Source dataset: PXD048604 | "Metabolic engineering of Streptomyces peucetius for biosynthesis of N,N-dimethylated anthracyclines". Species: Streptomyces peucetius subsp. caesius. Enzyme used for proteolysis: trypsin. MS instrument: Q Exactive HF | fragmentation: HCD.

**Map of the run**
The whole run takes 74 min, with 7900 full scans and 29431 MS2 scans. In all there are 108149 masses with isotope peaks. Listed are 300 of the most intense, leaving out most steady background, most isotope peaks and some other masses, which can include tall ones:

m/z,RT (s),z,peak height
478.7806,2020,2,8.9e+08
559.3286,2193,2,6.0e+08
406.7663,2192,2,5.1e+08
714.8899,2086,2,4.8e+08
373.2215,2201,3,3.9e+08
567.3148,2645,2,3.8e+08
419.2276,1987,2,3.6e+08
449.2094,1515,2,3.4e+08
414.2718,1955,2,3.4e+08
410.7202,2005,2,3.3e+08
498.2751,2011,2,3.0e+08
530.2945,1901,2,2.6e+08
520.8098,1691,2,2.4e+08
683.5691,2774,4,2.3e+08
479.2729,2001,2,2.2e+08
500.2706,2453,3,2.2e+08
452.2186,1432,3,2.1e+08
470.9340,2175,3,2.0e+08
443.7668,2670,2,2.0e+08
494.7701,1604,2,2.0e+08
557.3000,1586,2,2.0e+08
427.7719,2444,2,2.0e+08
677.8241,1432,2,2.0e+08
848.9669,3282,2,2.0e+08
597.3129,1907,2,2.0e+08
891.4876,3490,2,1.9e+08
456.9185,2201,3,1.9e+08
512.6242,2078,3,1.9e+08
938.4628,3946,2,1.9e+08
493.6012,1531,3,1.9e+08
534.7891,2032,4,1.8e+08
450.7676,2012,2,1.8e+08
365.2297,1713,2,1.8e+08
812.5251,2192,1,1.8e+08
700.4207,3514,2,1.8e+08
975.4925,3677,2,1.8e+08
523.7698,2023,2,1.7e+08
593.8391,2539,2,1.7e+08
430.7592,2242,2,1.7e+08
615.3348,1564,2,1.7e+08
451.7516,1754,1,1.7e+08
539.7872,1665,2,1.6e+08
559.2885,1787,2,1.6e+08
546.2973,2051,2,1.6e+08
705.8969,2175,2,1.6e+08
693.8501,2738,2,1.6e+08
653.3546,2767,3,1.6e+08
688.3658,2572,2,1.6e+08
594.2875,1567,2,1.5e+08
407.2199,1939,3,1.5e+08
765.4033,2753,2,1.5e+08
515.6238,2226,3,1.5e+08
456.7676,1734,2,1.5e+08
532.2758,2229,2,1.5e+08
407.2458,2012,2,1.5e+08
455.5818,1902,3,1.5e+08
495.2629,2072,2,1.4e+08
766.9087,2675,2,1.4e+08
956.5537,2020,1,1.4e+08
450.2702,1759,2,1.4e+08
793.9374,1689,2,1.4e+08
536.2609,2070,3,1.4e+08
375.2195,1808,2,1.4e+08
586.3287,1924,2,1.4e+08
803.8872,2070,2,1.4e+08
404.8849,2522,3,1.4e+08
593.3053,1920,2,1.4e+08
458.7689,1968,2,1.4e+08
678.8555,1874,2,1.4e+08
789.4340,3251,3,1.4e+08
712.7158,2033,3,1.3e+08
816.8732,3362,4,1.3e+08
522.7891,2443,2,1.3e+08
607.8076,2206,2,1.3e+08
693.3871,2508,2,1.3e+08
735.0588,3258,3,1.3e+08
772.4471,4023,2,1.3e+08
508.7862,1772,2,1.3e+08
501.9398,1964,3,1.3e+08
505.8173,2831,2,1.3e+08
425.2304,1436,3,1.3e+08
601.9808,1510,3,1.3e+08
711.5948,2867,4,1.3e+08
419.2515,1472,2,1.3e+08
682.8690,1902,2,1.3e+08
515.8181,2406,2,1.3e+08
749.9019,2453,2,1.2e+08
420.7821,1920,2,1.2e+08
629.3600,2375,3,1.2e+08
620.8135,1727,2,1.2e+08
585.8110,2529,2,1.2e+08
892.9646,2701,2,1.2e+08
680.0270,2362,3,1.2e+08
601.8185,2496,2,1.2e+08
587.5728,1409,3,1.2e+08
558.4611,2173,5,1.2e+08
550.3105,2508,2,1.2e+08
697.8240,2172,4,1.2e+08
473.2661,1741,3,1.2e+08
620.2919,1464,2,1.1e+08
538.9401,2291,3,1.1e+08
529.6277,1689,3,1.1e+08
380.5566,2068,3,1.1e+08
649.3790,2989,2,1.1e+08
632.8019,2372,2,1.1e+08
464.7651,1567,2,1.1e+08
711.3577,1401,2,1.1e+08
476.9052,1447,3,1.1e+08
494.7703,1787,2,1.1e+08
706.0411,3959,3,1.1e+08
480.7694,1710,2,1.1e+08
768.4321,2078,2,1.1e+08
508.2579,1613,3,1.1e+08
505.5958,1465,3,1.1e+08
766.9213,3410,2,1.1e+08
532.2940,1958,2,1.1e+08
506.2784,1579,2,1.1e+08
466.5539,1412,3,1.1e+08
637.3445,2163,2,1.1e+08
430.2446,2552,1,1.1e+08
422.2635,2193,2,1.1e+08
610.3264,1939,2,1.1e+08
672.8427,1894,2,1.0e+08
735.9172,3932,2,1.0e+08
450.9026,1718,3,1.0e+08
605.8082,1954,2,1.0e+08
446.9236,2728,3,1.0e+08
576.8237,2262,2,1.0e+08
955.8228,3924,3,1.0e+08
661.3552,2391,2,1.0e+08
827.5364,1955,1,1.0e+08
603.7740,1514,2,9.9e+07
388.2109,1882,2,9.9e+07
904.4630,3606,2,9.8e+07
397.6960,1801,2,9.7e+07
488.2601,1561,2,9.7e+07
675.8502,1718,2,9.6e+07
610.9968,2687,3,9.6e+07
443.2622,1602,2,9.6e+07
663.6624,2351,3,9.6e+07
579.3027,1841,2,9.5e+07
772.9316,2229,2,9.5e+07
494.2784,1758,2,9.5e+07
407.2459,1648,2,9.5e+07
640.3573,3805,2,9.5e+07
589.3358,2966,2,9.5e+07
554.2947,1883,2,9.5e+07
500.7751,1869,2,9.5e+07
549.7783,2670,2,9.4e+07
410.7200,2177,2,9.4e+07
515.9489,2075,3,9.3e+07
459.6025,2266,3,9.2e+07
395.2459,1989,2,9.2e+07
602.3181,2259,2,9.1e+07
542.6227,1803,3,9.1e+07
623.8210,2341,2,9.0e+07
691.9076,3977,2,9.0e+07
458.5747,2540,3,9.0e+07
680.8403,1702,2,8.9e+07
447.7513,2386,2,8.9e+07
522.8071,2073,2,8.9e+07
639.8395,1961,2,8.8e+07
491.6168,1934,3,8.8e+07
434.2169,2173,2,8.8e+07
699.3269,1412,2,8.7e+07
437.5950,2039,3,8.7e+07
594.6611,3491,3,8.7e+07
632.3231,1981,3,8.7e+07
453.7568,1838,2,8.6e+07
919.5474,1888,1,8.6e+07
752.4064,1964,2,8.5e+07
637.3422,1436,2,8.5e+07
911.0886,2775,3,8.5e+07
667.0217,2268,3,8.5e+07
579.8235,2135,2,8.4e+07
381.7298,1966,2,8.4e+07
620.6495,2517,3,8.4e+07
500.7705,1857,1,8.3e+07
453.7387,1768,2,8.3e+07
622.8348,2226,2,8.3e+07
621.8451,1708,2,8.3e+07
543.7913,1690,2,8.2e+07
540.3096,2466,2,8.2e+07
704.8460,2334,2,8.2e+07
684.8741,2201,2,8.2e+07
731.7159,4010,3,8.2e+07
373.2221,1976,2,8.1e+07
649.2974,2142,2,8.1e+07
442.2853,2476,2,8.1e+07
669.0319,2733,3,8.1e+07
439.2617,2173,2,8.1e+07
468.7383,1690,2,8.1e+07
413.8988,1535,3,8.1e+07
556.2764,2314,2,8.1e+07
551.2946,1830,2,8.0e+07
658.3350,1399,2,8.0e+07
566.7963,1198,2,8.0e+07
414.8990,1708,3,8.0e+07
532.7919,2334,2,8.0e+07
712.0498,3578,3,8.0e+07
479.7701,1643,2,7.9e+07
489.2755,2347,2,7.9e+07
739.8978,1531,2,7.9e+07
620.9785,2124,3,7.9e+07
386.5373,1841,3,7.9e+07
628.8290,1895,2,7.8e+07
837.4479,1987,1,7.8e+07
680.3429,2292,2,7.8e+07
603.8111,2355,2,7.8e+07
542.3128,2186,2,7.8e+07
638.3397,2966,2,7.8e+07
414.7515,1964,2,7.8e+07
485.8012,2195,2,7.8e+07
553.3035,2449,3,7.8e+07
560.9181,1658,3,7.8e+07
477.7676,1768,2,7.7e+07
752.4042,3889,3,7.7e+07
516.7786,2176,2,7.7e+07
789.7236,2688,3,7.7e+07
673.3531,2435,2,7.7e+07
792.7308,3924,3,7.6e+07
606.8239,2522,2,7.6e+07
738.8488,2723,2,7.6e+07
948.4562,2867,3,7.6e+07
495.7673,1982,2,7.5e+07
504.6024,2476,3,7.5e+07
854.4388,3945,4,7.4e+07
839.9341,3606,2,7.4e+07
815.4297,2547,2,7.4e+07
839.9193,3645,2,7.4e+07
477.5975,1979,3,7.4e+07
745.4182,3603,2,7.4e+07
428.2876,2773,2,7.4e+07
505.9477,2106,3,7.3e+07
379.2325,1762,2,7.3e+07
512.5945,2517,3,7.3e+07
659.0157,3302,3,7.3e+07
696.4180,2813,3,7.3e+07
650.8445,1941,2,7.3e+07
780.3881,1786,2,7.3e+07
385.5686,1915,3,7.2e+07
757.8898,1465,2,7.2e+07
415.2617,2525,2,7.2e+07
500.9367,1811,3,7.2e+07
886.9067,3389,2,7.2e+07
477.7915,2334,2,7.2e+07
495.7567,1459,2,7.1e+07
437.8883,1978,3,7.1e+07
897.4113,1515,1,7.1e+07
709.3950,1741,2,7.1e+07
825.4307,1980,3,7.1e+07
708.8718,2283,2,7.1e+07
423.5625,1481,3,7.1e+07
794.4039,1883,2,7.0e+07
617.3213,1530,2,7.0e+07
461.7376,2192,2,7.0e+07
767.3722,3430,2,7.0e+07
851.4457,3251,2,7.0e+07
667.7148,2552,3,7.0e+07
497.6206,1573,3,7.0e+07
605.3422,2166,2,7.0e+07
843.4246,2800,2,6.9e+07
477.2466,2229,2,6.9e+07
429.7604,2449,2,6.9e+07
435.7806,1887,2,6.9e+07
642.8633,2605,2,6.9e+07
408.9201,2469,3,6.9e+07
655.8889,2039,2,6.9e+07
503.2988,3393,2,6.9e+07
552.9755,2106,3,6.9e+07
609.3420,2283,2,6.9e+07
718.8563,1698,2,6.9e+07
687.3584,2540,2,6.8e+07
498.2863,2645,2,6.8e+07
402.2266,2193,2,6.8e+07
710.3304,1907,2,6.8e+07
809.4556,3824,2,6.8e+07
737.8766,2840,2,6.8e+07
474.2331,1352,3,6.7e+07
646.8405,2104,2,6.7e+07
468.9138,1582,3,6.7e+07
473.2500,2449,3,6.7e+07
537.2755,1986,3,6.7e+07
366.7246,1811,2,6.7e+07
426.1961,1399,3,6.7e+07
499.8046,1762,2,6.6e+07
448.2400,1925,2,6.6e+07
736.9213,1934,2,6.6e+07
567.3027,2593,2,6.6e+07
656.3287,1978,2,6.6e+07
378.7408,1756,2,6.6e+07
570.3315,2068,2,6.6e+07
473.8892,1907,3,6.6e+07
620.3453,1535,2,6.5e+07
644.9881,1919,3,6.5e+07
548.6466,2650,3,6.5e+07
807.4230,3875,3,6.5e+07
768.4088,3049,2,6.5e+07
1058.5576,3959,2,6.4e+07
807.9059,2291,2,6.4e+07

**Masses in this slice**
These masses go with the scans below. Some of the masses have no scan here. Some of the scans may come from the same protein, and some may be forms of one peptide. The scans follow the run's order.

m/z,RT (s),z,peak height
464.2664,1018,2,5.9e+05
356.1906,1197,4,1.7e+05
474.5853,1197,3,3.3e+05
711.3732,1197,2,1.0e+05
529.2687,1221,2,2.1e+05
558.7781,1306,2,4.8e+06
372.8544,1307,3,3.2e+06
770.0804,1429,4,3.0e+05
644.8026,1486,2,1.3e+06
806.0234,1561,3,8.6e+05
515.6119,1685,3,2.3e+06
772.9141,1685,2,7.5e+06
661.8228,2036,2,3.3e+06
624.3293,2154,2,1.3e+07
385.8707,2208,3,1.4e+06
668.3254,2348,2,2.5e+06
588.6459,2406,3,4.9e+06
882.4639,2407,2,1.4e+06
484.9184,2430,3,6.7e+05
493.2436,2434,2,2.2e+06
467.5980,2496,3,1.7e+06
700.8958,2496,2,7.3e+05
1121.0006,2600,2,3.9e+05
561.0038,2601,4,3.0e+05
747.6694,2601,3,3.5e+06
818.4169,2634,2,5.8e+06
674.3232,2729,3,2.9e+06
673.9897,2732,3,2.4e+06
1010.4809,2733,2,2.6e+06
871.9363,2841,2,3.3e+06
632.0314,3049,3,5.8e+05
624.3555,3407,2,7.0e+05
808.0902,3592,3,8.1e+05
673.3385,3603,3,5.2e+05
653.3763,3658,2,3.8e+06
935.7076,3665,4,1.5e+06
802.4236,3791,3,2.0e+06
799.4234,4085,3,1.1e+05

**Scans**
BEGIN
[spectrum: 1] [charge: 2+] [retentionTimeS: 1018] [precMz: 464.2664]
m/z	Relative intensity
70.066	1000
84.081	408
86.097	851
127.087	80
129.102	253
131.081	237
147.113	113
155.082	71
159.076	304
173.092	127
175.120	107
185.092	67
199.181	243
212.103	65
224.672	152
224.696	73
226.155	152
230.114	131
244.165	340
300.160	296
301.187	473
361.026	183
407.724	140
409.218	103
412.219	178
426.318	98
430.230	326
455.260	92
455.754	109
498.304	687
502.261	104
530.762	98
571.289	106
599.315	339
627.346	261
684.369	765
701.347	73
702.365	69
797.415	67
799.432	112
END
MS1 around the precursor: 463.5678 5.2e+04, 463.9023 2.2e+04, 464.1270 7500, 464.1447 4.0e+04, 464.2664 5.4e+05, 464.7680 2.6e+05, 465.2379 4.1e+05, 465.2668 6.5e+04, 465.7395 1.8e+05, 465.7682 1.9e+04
Top candidate: IIRDEGPK [99%]
Protein: Nucleotide-binding protein OGH68_21505 (OGH68_21505, A0ABY6I9V0)
Annotated peaks:
70.066,imm P
84.081,imm K-17
86.097,imm L/I
127.087,int(GP-28)
129.102,y1-18
147.113,y1
155.082,int(GP)
199.181,a2
226.155,y2-18
244.165,y2
301.187,y3
407.724,y7(2+)
412.219,y4-18
430.230,y4
455.260,precursor-18(2+)
455.754,precursor-17(2+)
498.304,b4
627.346,b5
684.369,b6
797.415,y7-17

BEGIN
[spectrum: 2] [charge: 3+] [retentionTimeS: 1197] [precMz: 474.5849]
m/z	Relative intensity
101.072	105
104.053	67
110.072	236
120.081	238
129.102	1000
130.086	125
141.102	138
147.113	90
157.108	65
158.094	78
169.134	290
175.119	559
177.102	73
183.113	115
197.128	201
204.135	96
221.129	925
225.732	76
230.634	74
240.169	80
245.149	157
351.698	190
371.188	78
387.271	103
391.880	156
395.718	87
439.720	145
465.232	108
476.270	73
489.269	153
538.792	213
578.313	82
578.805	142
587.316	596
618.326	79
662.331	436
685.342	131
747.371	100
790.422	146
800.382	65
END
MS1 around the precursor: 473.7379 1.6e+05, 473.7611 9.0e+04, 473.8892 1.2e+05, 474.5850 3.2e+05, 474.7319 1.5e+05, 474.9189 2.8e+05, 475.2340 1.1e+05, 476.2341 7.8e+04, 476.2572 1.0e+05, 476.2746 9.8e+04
Top candidate: TFPVVHHDGTRR [99%]
Annotated peaks:
110.072,imm H
120.081,imm F
157.108,y1-18
158.094,y1-17
169.134,int(PV-28)
175.119,y1
197.128,int(PV)
221.129,a2
245.149,y4(2+)
371.188,y6(2+)
391.880,y10(3+)
439.720,y7(2+)
538.792,y9(2+)
578.313,y10-18(2+)
578.805,y10-17(2+)
587.316,y10(2+)
685.342,int(PVVHHD)

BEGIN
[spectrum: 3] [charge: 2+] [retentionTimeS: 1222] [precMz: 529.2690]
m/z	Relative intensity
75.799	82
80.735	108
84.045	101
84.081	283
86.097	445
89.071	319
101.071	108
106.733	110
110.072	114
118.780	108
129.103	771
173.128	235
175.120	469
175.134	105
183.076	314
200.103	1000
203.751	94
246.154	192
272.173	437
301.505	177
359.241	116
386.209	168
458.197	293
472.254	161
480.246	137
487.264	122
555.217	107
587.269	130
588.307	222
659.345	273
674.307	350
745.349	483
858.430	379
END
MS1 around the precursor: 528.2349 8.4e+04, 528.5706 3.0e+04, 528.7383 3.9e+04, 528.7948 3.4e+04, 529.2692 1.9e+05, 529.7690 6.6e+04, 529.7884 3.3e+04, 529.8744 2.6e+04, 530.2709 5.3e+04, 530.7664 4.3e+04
Top candidate: AQIASDAEPR [99%]
Annotated peaks:
84.045,imm E-18
86.097,imm L/I
101.071,imm Q
175.120,y1
183.076,b2-17
200.103,b2
272.173,y2
472.254,y4
587.269,y5
674.307,y6
745.349,y7
858.430,y8

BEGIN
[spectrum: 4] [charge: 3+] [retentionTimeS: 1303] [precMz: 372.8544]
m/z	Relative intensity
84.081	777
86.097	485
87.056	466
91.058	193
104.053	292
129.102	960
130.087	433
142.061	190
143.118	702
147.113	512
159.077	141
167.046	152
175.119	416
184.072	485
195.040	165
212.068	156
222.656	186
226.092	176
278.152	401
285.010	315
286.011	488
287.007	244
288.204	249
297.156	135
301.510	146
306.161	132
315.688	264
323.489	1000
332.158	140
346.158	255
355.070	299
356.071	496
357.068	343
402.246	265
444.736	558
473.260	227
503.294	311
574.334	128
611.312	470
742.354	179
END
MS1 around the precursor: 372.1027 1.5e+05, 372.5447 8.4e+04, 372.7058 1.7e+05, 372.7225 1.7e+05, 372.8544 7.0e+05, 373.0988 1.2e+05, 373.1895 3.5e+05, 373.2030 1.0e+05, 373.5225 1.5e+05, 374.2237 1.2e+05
Top candidate: NNPDRLEMK [90%]
Protein: Large ribosomal subunit protein bL33 (rpmG, A0ABY6I9W2)
Annotated peaks:
84.081,imm K-17
86.097,imm L/I
87.056,a1
104.053,imm M
129.102,y1-18
130.087,y1-17
147.113,y1
212.068,b2-17
278.152,y2
444.736,y7(2+)
611.312,int(PDRLE)
742.354,int(PDRLEM)

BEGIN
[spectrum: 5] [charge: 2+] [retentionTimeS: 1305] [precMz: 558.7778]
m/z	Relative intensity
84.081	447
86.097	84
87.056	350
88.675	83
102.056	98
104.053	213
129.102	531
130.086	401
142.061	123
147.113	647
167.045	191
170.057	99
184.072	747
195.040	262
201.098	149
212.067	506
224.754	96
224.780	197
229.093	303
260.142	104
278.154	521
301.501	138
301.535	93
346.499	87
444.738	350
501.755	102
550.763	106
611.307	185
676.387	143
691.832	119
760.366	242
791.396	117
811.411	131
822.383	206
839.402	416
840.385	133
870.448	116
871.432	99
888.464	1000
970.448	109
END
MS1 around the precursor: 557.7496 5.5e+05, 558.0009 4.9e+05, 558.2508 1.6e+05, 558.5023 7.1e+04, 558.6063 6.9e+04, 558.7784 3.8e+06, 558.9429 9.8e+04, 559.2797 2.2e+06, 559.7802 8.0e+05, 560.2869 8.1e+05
The same neutral mass as scan 4, in a different charge state and at about the same time. The peaks in common include scan 4's y1, y2 and y7(2+).
Top candidate: NNPDRLEMK [99%]
Protein: Large ribosomal subunit protein bL33 (rpmG, A0ABY6I9W2)
Annotated peaks:
84.081,imm K-17
86.097,imm L/I
87.056,a1
102.056,imm E
104.053,imm M
129.102,y1-18
130.086,y1-17
147.113,y1
201.098,a2
212.067,b2-17
229.093,b2
260.142,y2-18
278.154,y2
444.738,y7(2+)
501.755,y8(2+)
676.387,y5
791.396,y6
811.411,a7
822.383,b7-17
839.402,b7
870.448,y7-18
871.432,y7-17
888.464,y7
970.448,b8

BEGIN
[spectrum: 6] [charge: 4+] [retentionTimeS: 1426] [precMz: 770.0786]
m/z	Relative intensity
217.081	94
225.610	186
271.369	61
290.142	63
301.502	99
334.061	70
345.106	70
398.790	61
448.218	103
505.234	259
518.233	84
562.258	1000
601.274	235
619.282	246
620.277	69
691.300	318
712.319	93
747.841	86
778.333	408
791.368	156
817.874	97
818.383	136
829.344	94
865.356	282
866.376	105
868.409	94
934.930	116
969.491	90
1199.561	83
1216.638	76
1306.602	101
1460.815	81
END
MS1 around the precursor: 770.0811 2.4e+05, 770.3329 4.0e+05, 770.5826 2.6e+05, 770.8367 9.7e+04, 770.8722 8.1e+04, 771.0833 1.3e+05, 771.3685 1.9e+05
Top candidate: HGPPETPPGVTEHSASATDGDGDSSEGGGTDR [90%]
Annotated peaks:
217.081,int(TD)
290.142,y2
345.106,int(DGDG)
448.218,y4
505.234,y5
518.233,b5
562.258,y6
601.274,b6-18
619.282,b6
691.300,y7
747.841,b15(2+)
778.333,y8
791.368,b16(2+)
817.874,b17-18(2+)
818.383,b17-18(2+)+i
865.356,y9
868.409,b18-18(2+)
934.930,b19(2+)
969.491,b10
1199.561,b12

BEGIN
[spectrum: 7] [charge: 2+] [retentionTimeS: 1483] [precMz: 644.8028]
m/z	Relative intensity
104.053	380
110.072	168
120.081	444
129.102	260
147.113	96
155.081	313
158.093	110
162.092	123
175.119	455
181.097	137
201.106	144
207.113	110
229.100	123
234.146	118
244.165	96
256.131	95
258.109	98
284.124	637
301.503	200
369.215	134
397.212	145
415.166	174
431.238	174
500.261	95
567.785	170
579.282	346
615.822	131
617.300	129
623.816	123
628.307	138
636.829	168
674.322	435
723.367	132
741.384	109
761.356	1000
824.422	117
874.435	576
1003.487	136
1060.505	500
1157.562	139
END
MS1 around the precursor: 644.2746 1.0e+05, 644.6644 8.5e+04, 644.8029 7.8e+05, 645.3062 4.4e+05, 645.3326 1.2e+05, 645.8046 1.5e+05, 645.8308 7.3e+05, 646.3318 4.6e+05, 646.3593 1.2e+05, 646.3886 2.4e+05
Top candidate: MPGELSGGEQQR [99%]
Protein: Cell division ATP-binding protein FtsE (ftsE, A0ABY6I836)
Annotated peaks:
104.053,imm M
155.081,int(PG)
158.093,y1-17
175.119,y1
201.106,a2
229.100,b2
258.109,int(EQ)
284.124,int(PGE)
397.212,int(PGEL)
415.166,b4
431.238,y3
579.282,y11(2+)
617.300,y5
674.322,y6
761.356,y7
874.435,y8
1003.487,y9
1060.505,y10
1157.562,y11

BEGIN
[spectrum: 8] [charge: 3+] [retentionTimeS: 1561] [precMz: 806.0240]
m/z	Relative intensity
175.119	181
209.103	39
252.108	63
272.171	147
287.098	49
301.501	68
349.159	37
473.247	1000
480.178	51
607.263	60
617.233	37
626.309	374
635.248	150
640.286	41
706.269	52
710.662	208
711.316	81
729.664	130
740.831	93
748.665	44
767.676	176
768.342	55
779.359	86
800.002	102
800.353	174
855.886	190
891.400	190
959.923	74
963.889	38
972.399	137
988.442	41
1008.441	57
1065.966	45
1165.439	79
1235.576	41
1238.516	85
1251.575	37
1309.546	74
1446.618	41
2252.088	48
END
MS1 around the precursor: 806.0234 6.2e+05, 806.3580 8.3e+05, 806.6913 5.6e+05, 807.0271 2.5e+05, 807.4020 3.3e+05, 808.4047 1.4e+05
Top candidate: DGGGPGGHATEGGDGSSYLRDPSGGR [90%]
Annotated peaks:
175.119,y1
209.103,int(HA)
252.108,int(GGH)
287.098,b4
349.159,int(PGGH)
473.247,y5
480.178,b7-18
617.233,b8-18
626.309,y12(2+)
635.248,b8
729.664,y23(3+)
740.831,y15(2+)
748.665,y24(3+)
767.676,y25(3+)
800.002,precursor-18(3+)
800.353,precursor-17(3+)
855.886,y17(2+)
891.400,y18(2+)
959.923,y19(2+)
963.889,b21-17(2+)
972.399,b21(2+)
988.442,y20(2+)
1008.441,y21-17(2+)
1165.439,b14

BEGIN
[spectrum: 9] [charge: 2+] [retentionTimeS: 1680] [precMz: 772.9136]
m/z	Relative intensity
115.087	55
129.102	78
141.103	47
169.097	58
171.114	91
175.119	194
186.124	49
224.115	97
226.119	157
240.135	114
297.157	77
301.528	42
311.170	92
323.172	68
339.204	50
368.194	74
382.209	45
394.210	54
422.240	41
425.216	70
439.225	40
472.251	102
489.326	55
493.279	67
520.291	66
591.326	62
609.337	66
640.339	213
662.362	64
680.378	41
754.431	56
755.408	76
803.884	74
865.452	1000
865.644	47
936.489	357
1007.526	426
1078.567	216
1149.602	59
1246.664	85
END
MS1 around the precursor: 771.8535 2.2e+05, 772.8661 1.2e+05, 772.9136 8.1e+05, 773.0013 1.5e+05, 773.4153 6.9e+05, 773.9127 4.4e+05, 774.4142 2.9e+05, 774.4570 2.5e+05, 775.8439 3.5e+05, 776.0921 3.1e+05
Top candidate: LGAGPAAAAPQPAPAER [99%]
Annotated peaks:
141.103,int(PA-28)
169.097,int(PA)
171.114,b2
175.119,y1
226.119,int(PQ)
240.135,int(PAA)
297.157,int(APQ)
311.170,int(PAAA)
323.172,int(PQP)
368.194,int(AAPQ)
382.209,int(PAAAA)
394.210,int(APQP)
472.251,y4
520.291,b7-18
591.326,b8-18
609.337,b8
640.339,y6
662.362,b9-18
680.378,b9
865.452,y8
936.489,y9
1007.526,y10
1078.567,y11
1149.602,y12
1246.664,y13

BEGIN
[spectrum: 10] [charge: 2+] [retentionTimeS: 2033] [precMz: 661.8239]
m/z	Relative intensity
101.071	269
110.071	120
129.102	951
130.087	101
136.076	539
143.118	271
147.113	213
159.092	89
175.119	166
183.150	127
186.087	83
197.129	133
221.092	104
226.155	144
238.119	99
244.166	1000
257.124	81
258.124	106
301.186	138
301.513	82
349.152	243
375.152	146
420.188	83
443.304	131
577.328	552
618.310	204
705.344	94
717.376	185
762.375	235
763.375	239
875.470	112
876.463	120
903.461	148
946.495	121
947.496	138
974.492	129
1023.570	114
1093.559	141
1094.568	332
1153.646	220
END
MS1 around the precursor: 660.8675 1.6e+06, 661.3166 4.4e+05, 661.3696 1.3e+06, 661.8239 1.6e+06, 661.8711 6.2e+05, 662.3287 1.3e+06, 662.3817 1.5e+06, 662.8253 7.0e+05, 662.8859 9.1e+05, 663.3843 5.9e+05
Top candidate: YGQAWVTTGDPK [99%]
Protein: LLM class flavin-dependent oxidoreductase (OGH68_18330, A0ABY6IBB3)
Annotated peaks:
101.071,imm Q
129.102,y1-18
130.087,y1-17
136.076,imm Y
147.113,y1
159.092,imm W
221.092,b2
226.155,y2-18
244.166,y2
257.124,int(GQA)
349.152,b3
375.152,int(TTGD)
420.188,b4
618.310,y6
717.376,y7
903.461,y8
974.492,y9

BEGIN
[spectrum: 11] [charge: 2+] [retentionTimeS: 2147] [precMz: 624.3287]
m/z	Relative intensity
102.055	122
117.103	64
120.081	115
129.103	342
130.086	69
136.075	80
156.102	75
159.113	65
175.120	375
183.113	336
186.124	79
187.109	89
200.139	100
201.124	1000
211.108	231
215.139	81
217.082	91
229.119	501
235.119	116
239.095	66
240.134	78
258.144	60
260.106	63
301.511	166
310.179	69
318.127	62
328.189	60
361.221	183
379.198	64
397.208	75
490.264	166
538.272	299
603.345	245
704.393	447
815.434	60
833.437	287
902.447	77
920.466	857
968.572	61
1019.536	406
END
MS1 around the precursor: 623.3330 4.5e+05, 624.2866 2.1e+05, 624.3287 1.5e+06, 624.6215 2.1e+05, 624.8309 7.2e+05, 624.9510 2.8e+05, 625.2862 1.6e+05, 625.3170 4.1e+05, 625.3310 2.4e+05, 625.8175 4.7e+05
Top candidate: EVVSETIESVR [99%]
Protein: Uncharacterized protein (OGH68_09380, A0ABY6IHF9)
Annotated peaks:
102.055,a1
159.113,int(VS-28)
175.120,y1
187.109,int(VS)
201.124,a2
211.108,b2-18
215.139,int(TI)
217.082,int(SE)
229.119,b2
310.179,b3-18
318.127,int(SET)
328.189,b3
361.221,y3
397.208,b4-18
490.264,y4
603.345,y5
704.393,y6
815.434,y7-18
833.437,y7
902.447,y8-18
920.466,y8
1019.536,y9

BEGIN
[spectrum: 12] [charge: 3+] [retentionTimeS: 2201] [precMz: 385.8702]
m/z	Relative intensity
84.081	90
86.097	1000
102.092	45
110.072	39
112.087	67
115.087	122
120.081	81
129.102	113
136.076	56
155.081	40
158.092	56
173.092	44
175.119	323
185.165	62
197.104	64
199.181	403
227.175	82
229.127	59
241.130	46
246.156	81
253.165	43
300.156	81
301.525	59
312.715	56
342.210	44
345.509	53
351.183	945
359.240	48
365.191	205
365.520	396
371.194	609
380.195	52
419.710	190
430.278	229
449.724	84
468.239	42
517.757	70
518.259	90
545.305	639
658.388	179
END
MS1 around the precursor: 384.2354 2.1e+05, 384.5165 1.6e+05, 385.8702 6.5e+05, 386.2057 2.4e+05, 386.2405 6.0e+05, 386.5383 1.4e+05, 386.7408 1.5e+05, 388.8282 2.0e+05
Top candidate: no peptide assigned

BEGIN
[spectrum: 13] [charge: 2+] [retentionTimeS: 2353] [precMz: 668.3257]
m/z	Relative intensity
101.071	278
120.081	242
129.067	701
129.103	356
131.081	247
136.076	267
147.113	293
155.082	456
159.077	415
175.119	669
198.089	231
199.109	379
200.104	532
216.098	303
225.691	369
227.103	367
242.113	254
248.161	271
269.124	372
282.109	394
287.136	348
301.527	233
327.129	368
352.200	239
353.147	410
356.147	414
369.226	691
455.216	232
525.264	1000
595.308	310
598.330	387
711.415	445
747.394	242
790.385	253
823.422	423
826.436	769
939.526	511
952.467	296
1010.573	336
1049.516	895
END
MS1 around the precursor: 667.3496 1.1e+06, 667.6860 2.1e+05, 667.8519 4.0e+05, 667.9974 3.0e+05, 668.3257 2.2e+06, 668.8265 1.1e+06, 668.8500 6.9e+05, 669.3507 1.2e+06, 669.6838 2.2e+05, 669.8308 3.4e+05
Top candidate: AGASPEEVFEATK [99%]
Annotated peaks:
101.071,a2
120.081,imm F
129.067,b2
129.103,y1-18
147.113,y1
198.089,int(GAS-18)
200.104,b3
216.098,int(GAS)
248.161,y2
269.124,b4-18
287.136,b4
356.147,int(PEE)
455.216,int(PEEV)
525.264,y9(2+)
595.308,y5
823.422,y7
952.467,y8
1049.516,y9

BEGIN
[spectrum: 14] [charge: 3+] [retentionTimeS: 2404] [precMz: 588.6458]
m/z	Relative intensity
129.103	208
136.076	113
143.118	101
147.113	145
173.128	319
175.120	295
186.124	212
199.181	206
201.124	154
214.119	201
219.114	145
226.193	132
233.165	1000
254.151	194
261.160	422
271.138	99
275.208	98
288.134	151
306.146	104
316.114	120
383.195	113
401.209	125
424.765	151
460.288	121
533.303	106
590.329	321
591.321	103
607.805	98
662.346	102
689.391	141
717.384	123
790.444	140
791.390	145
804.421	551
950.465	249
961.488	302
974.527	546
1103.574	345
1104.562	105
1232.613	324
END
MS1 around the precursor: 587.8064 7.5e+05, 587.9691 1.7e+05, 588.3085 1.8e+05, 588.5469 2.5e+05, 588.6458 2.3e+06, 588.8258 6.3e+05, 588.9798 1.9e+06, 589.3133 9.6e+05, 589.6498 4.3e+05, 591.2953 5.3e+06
Top candidate: IFASIEEGISQENAKK [99%]
Protein: Nucleotide-binding protein OGH68_21505 (OGH68_21505, A0ABY6I9V0)
Annotated peaks:
129.103,y1-18
147.113,y1
173.128,int(SI-28)
201.124,int(SI)
219.114,int(FA)
233.165,a2
261.160,b2
275.208,y2
288.134,int(FAS-18)
306.146,int(FAS)
316.114,int(EEG)
460.288,y4
607.805,y11-18(2+)
717.384,y6
804.421,y7
974.527,y9
1103.574,y10
1232.613,y11
Probably co-isolated: LLC[Carbamidomethyl]TVGSLTGR (2+, m/z 588.83): y1 175.120, y5 533.303, y6 590.329, y7 689.391, y8 790.444

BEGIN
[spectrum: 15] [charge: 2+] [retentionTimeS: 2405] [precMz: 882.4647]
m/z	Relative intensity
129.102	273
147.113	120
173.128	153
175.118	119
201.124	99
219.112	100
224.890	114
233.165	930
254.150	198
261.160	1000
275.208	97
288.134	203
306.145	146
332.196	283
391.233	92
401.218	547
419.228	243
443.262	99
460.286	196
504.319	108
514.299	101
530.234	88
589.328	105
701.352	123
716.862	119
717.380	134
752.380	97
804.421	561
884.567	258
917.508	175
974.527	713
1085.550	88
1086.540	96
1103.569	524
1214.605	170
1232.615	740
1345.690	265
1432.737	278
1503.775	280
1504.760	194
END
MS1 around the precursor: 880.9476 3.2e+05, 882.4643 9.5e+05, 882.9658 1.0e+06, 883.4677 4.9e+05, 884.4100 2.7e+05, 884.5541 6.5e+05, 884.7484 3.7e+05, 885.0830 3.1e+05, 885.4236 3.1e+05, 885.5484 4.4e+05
Same neutral mass as scan 14, at another charge and at about the same time. Recurring here: scan 14's y1, y2, y4, y6, y7, y9, y10 and y11.
Top candidate: IFASIEEGISQENAKK [99%]
Protein: Nucleotide-binding protein OGH68_21505 (OGH68_21505, A0ABY6I9V0)
Annotated peaks:
129.102,y1-18
147.113,y1
173.128,int(SI-28)
201.124,int(SI)
219.112,int(FA)
233.165,a2
261.160,b2
275.208,y2
288.134,int(FAS-18)
306.145,int(FAS)
332.196,b3
391.233,a4
401.218,b4-18
419.228,b4
443.262,y4-17
460.286,y4
514.299,b5-18
589.328,y5
716.862,y13(2+)
717.380,y6
752.380,y14(2+)
804.421,y7
917.508,y8
974.527,y9
1085.550,y10-18
1086.540,y10-17
1103.569,y10
1214.605,y11-18
1232.615,y11
1345.690,y12
1432.737,y13
1503.775,y14

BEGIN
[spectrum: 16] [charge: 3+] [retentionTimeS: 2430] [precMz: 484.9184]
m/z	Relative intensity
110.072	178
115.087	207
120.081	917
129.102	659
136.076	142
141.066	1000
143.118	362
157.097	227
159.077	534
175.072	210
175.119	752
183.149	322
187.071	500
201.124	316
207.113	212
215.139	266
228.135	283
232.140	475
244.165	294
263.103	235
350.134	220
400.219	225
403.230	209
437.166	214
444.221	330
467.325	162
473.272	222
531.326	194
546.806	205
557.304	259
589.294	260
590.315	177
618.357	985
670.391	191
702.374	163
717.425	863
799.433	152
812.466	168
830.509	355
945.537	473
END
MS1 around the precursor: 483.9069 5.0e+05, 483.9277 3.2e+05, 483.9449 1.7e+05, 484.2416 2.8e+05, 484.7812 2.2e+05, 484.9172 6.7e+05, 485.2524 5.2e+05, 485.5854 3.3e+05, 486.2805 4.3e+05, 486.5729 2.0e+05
Top candidate: ADSSFDIVSKVER [99%]
Protein: Nucleotide-binding protein OGH68_21505 (OGH68_21505, A0ABY6I9V0)
Annotated peaks:
120.081,imm F
159.077,a2
175.072,int(SS)
175.119,y1
187.071,b2
263.103,int(FD)
350.134,int(SFD)
403.230,y3
437.166,int(DSSF)
473.272,y8(2+)
531.326,y4
546.806,y9(2+)
618.357,y5
717.425,y6
830.509,y7
945.537,y8

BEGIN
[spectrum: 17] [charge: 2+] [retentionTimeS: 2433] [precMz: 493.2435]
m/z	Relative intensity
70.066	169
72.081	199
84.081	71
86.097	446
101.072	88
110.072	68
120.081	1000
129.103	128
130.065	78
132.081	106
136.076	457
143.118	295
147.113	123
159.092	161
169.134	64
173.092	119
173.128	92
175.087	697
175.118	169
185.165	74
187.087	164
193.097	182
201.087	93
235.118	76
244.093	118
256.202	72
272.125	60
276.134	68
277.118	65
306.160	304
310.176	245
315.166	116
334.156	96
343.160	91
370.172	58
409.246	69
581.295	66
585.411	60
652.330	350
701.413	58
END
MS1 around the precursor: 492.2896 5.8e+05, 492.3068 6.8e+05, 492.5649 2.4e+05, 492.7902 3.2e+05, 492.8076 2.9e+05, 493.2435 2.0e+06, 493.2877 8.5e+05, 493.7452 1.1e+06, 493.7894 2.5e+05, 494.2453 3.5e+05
Top candidate: FWAGDVYK [99%]
Annotated peaks:
72.081,imm V
84.081,imm K-17
120.081,imm F
129.103,y1-18
136.076,imm Y
147.113,y1
159.092,imm W
244.093,int(AGD)
272.125,int(GDV)
306.160,a2
310.176,y2
334.156,b2
343.160,int(AGDV)
409.246,y3
581.295,y5
652.330,y6

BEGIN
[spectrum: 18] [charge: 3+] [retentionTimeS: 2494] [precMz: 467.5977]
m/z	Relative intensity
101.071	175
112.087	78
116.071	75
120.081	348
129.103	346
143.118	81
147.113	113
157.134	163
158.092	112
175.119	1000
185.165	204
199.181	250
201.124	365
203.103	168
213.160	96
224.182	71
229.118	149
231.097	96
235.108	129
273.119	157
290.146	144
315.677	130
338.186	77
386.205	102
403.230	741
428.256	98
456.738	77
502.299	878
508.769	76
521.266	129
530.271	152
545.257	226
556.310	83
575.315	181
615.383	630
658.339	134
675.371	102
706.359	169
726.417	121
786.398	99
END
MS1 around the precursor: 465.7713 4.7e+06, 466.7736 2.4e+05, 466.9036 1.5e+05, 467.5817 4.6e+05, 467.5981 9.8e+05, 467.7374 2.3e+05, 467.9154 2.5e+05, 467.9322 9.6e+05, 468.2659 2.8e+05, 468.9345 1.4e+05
Top candidate: TEKADLQLVLDR [99%]
Annotated peaks:
101.071,imm Q
112.087,imm R-17
158.092,y1-17
175.119,y1
185.165,int(LV-28)
201.124,int(DL-28)
203.103,a2
213.160,int(LV)
229.118,int(DL)
231.097,b2
273.119,y2-17
290.146,y2
386.205,y3-17
403.230,y3
502.299,y4
545.257,b5
615.383,y5
658.339,b6
726.417,y6-17
786.398,b7

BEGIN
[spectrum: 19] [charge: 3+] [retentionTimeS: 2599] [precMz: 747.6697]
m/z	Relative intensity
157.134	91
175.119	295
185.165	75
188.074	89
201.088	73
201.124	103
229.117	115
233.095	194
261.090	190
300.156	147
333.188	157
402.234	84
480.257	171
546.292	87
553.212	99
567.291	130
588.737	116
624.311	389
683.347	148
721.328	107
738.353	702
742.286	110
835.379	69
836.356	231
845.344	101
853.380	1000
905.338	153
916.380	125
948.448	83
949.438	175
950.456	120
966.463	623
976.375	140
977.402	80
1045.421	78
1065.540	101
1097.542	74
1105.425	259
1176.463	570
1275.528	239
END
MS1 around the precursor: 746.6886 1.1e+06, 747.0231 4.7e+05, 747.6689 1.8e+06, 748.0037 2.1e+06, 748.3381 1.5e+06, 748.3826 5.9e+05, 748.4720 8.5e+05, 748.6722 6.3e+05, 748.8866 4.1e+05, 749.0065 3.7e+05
Top candidate: MENETHYAEAVIDNGSFGTR [99%]
Annotated peaks:
175.119,y1
201.088,int(AE)
201.124,int(ID-28)
229.117,int(ID)
233.095,a2
261.090,b2
300.156,int(EAV)
333.188,y3
480.257,y4
553.212,b9(2+)
567.291,y5
588.737,b10(2+)
624.311,y6
721.328,y7-17
738.353,y7
742.286,b6
836.356,y8-17
853.380,y8
905.338,b7
948.448,y9-18
949.438,y9-17
966.463,y9
976.375,b8
1065.540,y10
1105.425,b9
1176.463,b10
1275.528,b11

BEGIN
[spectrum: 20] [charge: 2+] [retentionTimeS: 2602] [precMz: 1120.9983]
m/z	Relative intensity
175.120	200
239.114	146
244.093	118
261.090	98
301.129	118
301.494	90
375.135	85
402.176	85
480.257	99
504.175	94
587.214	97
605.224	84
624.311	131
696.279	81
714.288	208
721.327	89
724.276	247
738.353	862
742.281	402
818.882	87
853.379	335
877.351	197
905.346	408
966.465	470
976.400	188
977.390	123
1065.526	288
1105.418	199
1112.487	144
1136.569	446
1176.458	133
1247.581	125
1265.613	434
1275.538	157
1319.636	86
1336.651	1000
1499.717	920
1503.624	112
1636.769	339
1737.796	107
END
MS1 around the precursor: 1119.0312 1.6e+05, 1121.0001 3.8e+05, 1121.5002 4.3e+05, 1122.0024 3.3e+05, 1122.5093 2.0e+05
The same neutral mass as scan 19, in a different charge state and at about the same time. Recurring here: that scan's b11, y1, y4, y6, y7, y8, y9 and y10.
Top candidate: MENETHYAEAVIDNGSFGTR [99%]
Annotated peaks:
175.120,y1
239.114,int(TH)
244.093,int(EN)
261.090,b2
301.129,int(HY)
375.135,b3
402.176,int(THY)
480.257,y4
504.175,b4
587.214,b5-18
605.224,b5
624.311,y6
714.288,a6
721.327,y7-17
724.276,b6-18
738.353,y7
742.281,b6
818.882,y15(2+)
853.379,y8
877.351,a7
905.346,b7
966.465,y9
976.400,b8
1065.526,y10
1105.418,b9
1112.487,precursor-17(2+)
1136.569,y11
1176.458,b10
1265.613,y12
1275.538,b11
1319.636,y13-17
1336.651,y13
1499.717,y14
1503.624,b13
1636.769,y15
1737.796,y16

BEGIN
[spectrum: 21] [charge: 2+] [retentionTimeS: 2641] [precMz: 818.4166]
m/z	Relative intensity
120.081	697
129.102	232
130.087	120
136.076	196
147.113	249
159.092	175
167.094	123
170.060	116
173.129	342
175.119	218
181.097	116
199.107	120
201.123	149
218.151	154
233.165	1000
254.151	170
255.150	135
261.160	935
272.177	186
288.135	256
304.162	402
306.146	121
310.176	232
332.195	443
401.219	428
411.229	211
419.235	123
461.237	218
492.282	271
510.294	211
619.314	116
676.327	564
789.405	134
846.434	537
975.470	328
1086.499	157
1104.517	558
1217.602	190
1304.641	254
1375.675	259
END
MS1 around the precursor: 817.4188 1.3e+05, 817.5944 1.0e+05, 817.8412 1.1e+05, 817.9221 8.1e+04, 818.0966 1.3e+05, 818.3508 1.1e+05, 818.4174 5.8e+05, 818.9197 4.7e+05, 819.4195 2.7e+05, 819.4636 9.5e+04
Against scan 15, the neutral mass is about 128.10 Da lighter. Shared peaks include that scan's b2, b3, b4 and y1. Moved by the same mass: scan 15's y5 to 461.237 (y4 here), y7 to 676.327 (y6 here), y8 to 789.405 (y7 here), y9 to 846.434 (y8 here), y10 to 975.470 (y9 here).
Top candidate: IFASIEEGISQENAK [99%]
Protein: Nucleotide-binding protein OGH68_21505 (OGH68_21505, A0ABY6I9V0)
Annotated peaks:
120.081,imm F
129.102,y1-18
130.087,y1-17
147.113,y1
201.123,y2-17
218.151,y2
233.165,a2
261.160,b2
288.135,int(FAS-18)
306.146,int(FAS)
332.195,b3
401.219,b4-18
419.235,b4
461.237,y4
676.327,y6
789.405,y7
846.434,y8
975.470,y9
1086.499,y10-18
1104.517,y10
1217.602,y11
1304.641,b12
1375.675,y13

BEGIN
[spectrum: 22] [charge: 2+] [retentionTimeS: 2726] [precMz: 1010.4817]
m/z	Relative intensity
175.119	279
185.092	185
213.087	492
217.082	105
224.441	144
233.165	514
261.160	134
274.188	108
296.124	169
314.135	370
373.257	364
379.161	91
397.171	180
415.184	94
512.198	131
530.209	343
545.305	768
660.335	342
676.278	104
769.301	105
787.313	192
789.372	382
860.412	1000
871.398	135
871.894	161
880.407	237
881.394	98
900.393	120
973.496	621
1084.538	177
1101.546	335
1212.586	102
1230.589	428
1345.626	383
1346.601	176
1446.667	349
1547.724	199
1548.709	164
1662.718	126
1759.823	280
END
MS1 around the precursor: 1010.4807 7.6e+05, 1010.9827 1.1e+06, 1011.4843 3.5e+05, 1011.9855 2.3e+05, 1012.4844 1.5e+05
Top candidate: FLPDTTDEQLAEDGDVVR [99%]
Annotated peaks:
175.119,y1
185.092,int(PD-28)
213.087,int(PD)
217.082,int(DT)
233.165,a2
261.160,b2
274.188,y2
296.124,int(PDT-18)
314.135,int(PDT)
373.257,y3
415.184,int(PDTT)
530.209,int(PDTTD)
545.305,y5
660.335,y6
789.372,y7
860.412,y8
871.398,y16-18(2+)
871.894,y16-17(2+)
880.407,y16(2+)
973.496,y9
1084.538,y10-17
1101.546,y10
1212.586,y11-18
1230.589,y11
1345.626,y12
1446.667,y13
1547.724,y14
1759.823,y16

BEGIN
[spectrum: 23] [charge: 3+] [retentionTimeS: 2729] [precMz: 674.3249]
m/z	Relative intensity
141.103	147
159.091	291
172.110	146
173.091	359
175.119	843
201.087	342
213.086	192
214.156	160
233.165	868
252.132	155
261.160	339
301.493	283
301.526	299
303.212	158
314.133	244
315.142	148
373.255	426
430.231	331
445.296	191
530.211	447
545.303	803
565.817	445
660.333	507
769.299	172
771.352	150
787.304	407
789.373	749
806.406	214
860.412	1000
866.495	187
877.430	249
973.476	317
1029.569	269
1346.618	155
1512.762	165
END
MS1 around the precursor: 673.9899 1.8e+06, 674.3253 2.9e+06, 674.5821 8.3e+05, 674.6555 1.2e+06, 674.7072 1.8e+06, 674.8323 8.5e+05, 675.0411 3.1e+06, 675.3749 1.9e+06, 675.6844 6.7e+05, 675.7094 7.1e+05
Top candidate: FLPDTTDEQLAEDGDVVR at M+1 [90%]
Annotated peaks:
173.091,int(AE-28)
175.119,y1
201.087,int(AE)
213.086,int(PD)
233.165,a2
261.160,b2
314.133,int(PDT)
373.255,y3
530.211,int(PDTTD)
545.303,y5
660.333,y6
771.352,y7-18
789.373,y7
860.412,y8

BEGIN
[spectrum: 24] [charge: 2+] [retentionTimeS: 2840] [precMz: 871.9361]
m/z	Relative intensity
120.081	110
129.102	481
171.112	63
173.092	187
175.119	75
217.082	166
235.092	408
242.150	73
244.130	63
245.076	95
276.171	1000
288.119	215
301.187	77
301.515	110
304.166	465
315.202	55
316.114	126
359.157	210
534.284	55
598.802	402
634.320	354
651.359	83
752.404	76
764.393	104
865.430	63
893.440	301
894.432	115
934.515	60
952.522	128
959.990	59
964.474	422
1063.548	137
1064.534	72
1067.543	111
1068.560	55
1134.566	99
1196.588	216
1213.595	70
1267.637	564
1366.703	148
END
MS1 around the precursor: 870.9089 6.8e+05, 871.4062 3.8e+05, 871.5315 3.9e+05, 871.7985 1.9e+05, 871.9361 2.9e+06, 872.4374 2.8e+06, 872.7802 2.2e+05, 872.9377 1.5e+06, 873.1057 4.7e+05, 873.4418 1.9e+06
Top candidate: [Carbamidomethyl]-VFPIHTTVDEAVAATD [65%]
Protein: Anti-sigma factor antagonist (OGH68_20160, A0ABY6ICG2), if the peptide is right
Annotated peaks:
120.081,imm F
129.102,a1
171.112,int(AV)
173.092,int(AT)
217.082,y2-18
235.092,y2
242.150,int(AVA)
244.130,int(AAT)
245.076,int(DE)
276.171,a2
288.119,y3-18
304.166,b2
316.114,int(DEA)
359.157,y4-18
534.284,b9(2+)
598.802,b10(2+)
634.320,b11(2+)
651.359,b5
752.404,b6
934.515,b8-18
952.522,b8
1067.543,b9
1196.588,b10
1267.637,b11
1366.703,b12

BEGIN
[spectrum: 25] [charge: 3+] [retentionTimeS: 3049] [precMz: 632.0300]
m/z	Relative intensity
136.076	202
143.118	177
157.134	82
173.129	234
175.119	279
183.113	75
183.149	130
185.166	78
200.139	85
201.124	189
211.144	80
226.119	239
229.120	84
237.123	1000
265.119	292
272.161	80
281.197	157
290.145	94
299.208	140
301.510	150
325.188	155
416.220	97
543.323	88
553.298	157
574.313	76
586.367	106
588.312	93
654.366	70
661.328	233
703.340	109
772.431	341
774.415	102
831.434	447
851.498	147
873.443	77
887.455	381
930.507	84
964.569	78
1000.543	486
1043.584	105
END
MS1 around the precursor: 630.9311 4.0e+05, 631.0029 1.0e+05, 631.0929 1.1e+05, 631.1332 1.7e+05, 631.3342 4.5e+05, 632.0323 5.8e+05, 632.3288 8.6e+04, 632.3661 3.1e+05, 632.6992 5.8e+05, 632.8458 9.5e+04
Top candidate: KAVPQVLDLVGLGGKEDR [99%]
Protein: Cell division ATP-binding protein FtsE (ftsE, A0ABY6I836)
Annotated peaks:
175.119,y1
183.113,b2-17
200.139,b2
281.197,b3-18
290.145,y2
299.208,b3
325.188,int(VPQ)
416.220,y8(2+)
553.298,int(PQVLD)
661.328,y6
774.415,y7
831.434,y8
851.498,b8
930.507,y9
1043.584,y10

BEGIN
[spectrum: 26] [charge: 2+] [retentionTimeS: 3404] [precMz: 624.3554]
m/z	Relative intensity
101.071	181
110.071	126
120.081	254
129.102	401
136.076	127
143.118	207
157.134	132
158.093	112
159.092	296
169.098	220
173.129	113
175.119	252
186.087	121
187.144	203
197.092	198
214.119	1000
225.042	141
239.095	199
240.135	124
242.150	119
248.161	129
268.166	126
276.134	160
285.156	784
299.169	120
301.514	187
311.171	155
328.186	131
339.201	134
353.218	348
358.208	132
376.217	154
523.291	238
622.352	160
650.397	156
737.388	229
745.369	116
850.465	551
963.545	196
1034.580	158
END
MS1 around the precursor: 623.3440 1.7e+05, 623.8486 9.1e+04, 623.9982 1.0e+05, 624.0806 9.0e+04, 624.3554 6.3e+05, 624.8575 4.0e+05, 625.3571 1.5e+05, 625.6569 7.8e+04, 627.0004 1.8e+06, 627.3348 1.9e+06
Top candidate: VNAILDVFQTK [99%]
Protein: Nucleotide-binding protein OGH68_21505 (OGH68_21505, A0ABY6I9V0)
Annotated peaks:
101.071,imm Q
120.081,imm F
129.102,y1-18
158.093,int(NA-28)
186.087,int(NA)
197.092,b2-17
214.119,b2
248.161,y2
276.134,int(FQ)
285.156,b3
299.169,int(NAI)
328.186,int(LDV)
358.208,y3-18
376.217,y3
523.291,y4
622.352,y5
737.388,y6
850.465,y7
963.545,y8
1034.580,y9

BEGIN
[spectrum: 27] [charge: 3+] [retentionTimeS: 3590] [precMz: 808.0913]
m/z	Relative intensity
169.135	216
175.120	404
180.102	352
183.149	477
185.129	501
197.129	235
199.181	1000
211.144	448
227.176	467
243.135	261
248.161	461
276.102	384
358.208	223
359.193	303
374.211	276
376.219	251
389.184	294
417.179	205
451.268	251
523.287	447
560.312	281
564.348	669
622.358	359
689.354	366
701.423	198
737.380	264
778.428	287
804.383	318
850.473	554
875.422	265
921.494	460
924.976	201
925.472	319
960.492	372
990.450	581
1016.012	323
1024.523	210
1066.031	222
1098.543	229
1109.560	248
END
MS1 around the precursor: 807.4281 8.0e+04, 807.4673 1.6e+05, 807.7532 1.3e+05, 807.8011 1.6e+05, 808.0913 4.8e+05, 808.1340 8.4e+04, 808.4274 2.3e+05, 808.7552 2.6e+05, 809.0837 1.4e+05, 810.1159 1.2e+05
Top candidate: ILM[Oxidation]QANSEDRVNAILDVFQTK at M+1 [99%]
Protein: Nucleotide-binding protein OGH68_21505 (OGH68_21505, A0ABY6I9V0)
Annotated peaks:
180.102,y3-17(2+)
185.129,int(AI)
199.181,a2
227.176,b2
248.161,y2
276.102,int(M[Oxidation]Q)
358.208,y3-18
359.193,y3-17
374.211,b3
376.219,y3
389.184,int(LM[Oxidation]Q)
523.287,y4
622.358,y5
737.380,y6
850.473,y7
924.976,y16(2+)
925.472,y16(2+)+i
960.492,y17(2+)
1016.012,y18-17(2+)
1024.523,y18(2+)

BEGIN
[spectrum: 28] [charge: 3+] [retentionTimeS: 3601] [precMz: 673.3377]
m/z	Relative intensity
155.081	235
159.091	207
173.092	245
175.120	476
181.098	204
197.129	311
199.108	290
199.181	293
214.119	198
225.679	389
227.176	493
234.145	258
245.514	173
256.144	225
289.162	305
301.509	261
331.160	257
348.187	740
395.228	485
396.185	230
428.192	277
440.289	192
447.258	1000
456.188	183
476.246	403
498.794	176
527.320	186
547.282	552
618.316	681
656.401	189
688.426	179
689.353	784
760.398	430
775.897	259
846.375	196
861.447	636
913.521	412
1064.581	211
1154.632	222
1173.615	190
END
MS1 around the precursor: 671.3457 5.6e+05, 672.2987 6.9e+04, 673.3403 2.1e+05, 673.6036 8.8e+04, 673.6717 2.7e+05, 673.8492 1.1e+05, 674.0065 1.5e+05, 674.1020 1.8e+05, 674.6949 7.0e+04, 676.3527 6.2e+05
Top candidate: DGPWYGAVPTLTAAAAATER [90%]
Protein: LLM class flavin-dependent oxidoreductase (OGH68_18330, A0ABY6IBB3)
Annotated peaks:
159.091,imm W
175.120,y1
214.119,int(AAA)
428.192,a4
456.188,b4
476.246,y4
547.282,y5
618.316,y6
689.353,y7
760.398,y8
846.375,b8
861.447,y9
1154.632,y12-18

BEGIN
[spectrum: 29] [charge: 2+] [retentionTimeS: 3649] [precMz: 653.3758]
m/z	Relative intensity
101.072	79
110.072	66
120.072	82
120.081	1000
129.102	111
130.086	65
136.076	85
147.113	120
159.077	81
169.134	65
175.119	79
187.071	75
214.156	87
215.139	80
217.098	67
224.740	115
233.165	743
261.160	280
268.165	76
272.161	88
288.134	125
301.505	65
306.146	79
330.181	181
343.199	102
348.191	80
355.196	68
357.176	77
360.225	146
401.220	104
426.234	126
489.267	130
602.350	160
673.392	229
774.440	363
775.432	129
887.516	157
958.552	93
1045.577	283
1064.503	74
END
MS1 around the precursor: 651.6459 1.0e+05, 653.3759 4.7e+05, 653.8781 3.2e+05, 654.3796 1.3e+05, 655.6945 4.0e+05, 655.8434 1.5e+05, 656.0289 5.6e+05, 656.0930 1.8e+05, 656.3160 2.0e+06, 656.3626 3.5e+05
Top candidate: LFSALTALENVK [99%]
Protein: ATP-binding cassette domain-containing protein (OGH68_08660, A0ABY6I3I9)
Annotated peaks:
120.081,imm F
129.102,y1-18
130.086,y1-17
147.113,y1
159.077,int(SA)
215.139,int(LT)
233.165,a2
261.160,b2
272.161,int(SAL)
288.134,int(FSA-18)
306.146,int(FSA)
330.181,b3-18
343.199,y3-17
348.191,b3
357.176,int(LEN)
360.225,y3
401.220,b4-18
489.267,y4
602.350,y5
673.392,y6
774.440,y7
887.516,y8
958.552,y9
1045.577,y10

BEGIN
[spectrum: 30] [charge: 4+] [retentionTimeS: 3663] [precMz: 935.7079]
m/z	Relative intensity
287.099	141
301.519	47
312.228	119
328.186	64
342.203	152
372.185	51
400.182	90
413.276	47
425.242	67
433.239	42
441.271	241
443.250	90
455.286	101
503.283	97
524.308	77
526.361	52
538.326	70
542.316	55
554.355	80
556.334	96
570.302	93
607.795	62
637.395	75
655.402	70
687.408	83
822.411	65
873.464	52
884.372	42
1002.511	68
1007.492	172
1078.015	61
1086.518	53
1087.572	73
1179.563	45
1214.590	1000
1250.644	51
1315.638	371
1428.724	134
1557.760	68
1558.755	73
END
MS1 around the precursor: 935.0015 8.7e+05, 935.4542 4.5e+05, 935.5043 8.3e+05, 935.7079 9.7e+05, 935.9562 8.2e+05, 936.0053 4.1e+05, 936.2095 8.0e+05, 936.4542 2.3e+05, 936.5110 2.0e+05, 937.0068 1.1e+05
Top candidate: DGNLVDWQTGPVVWGTPGTN[Deamidated]GQHAYYQLIHQGTK at M+1 [90%]
Annotated peaks:
287.099,b3
372.185,a4
400.182,b4
433.239,y4
570.302,y5
822.411,y14(2+)
1007.492,y18(2+)
1078.015,y20-17(2+)
1086.518,y20(2+)
1087.572,y9
1179.563,y21(2+)
1250.644,y10

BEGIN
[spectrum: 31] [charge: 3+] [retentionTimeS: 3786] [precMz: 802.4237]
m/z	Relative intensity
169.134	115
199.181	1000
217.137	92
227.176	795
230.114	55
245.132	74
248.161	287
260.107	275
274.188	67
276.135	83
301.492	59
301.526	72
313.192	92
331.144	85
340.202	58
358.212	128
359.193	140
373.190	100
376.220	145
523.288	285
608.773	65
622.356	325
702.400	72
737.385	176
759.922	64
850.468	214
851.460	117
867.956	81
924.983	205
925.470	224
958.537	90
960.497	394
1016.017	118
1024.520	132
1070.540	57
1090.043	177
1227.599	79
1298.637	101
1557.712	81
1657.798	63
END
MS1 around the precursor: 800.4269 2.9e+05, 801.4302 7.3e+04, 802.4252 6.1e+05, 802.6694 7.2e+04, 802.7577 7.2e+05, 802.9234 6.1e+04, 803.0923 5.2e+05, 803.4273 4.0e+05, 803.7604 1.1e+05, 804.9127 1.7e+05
Compared with scan 26, this peptide measures about 1157.55 Da heavier. The peaks in common include that scan's y2, y3, y4, y5, y6 and y7.
Top candidate: ILMQANSEDRVNAILDVFQTK [99%]
Protein: Nucleotide-binding protein OGH68_21505 (OGH68_21505, A0ABY6I9V0)
Annotated peaks:
199.181,a2
217.137,int(LM-28)
227.176,b2
230.114,int(QT)
245.132,int(LM)
248.161,y2
260.107,int(MQ)
276.135,int(FQ)
331.144,int(MQA)
340.202,b3-18
358.212,b3
359.193,y3-17
373.190,int(LMQ)
376.220,y3
523.288,y4
622.356,y5
702.400,y12(2+)
737.385,y6
759.922,y13(2+)
850.468,y7
867.956,y15(2+)
924.983,y16(2+)
960.497,y17(2+)
1016.017,y18-17(2+)
1024.520,y18(2+)
1070.540,b19-18(2+)
1090.043,y19(2+)

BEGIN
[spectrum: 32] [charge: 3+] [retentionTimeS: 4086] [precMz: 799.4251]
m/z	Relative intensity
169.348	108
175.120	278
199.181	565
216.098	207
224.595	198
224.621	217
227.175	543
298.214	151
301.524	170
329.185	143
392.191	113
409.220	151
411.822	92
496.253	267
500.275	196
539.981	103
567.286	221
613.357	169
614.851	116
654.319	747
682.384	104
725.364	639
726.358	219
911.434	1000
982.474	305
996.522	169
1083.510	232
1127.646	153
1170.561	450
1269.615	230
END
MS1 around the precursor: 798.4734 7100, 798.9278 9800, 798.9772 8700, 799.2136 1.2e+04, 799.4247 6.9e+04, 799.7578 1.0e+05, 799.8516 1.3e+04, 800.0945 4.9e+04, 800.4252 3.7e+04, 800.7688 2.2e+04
Top candidate: ILASDLSVSQLVSTAWASASSFR [99%]
Annotated peaks:
175.120,y1
199.181,a2
216.098,int(SQ)
227.175,b2
298.214,b3
329.185,int(SQL)
392.191,y3-17
409.220,y3
496.253,y4
500.275,b5
567.286,y5
613.357,b6
654.319,y6
682.384,b7-18
725.364,y7
911.434,y8
982.474,y9
996.522,b10-18
1083.510,y10
1127.646,b11
1170.561,y11
1269.615,y12

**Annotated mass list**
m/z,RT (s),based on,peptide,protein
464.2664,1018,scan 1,IIRDEGPK,Nucleotide-binding protein OGH68_21505 (A0ABY6I9V0)
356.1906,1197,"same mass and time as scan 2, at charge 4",TFPVVHHDGTRR,-
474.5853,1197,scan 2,TFPVVHHDGTRR,-
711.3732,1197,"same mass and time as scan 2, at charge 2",TFPVVHHDGTRR,-
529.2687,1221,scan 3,AQIASDAEPR,-
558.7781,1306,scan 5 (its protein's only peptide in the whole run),NNPDRLEMK,rpmG (rests on one peptide)
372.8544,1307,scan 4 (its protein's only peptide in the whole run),NNPDRLEMK,rpmG (rests on one peptide)
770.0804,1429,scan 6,HGPPETPPGVTEHSASATDGDGDSSEGGGTDR,-
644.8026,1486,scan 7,MPGELSGGEQQR,ftsE
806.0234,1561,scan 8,DGGGPGGHATEGGDGSSYLRDPSGGR,-
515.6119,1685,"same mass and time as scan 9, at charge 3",LGAGPAAAAPQPAPAER,-
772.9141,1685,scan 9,LGAGPAAAAPQPAPAER,-
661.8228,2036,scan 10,YGQAWVTTGDPK,LLM class flavin-dependent oxidoreductase (A0ABY6IBB3)
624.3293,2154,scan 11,EVVSETIESVR,Uncharacterized protein (A0ABY6IHF9)
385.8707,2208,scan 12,unknown,-
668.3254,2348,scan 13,AGASPEEVFEATK,-
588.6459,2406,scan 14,IFASIEEGISQENAKK,Nucleotide-binding protein OGH68_21505 (A0ABY6I9V0)
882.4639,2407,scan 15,IFASIEEGISQENAKK,Nucleotide-binding protein OGH68_21505 (A0ABY6I9V0)
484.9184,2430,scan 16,ADSSFDIVSKVER,Nucleotide-binding protein OGH68_21505 (A0ABY6I9V0)
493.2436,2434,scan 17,FWAGDVYK,-
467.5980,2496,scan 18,TEKADLQLVLDR,-
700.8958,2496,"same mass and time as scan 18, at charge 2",TEKADLQLVLDR,-
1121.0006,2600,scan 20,MENETHYAEAVIDNGSFGTR,-
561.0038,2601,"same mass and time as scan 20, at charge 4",MENETHYAEAVIDNGSFGTR,-
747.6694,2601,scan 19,MENETHYAEAVIDNGSFGTR,-
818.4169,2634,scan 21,IFASIEEGISQENAK,Nucleotide-binding protein OGH68_21505 (A0ABY6I9V0)
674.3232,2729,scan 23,FLPDTTDEQLAEDGDVVR at M+1,-
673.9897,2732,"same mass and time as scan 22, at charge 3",FLPDTTDEQLAEDGDVVR,-
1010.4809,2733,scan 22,FLPDTTDEQLAEDGDVVR,-
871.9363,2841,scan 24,[Carbamidomethyl]-VFPIHTTVDEAVAATD (uncertain),"Anti-sigma factor antagonist (A0ABY6ICG2), if the peptide is right"
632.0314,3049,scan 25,KAVPQVLDLVGLGGKEDR,ftsE
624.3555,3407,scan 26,VNAILDVFQTK,Nucleotide-binding protein OGH68_21505 (A0ABY6I9V0)
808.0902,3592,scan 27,ILM[Oxidation]QANSEDRVNAILDVFQTK at M+1,Nucleotide-binding protein OGH68_21505 (A0ABY6I9V0)
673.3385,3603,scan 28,DGPWYGAVPTLTAAAAATER,LLM class flavin-dependent oxidoreductase (A0ABY6IBB3)
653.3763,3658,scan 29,LFSALTALENVK,ATP-binding cassette domain-containing protein (A0ABY6I3I9)
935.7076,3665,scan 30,DGNLVDWQTGPVVWGTPGTN[Deamidated]GQHAYYQLIHQGTK at M+1,-
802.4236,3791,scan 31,ILMQANSEDRVNAILDVFQTK,Nucleotide-binding protein OGH68_21505 (A0ABY6I9V0)
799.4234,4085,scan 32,ILASDLSVSQLVSTAWASASSFR,-

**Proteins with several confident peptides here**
- Scans 1, 14, 15, 16, 21, 26, 27 and 31: 6 peptides of Nucleotide-binding protein OGH68_21505 (OGH68_21505, A0ABY6I9V0). These scans cover residues 2-14, 48-68, 93-108 and 112-119 of its 162 residues.
- Scans 7 and 25: 2 peptides of Cell division ATP-binding protein FtsE (ftsE, A0ABY6I836). These scans cover residues 117-146 of its 229 residues.
- Scans 10 and 28: 2 peptides of LLM class flavin-dependent oxidoreductase (OGH68_18330, A0ABY6IBB3). These scans cover residues 45-64 and 185-196 of its 299 residues.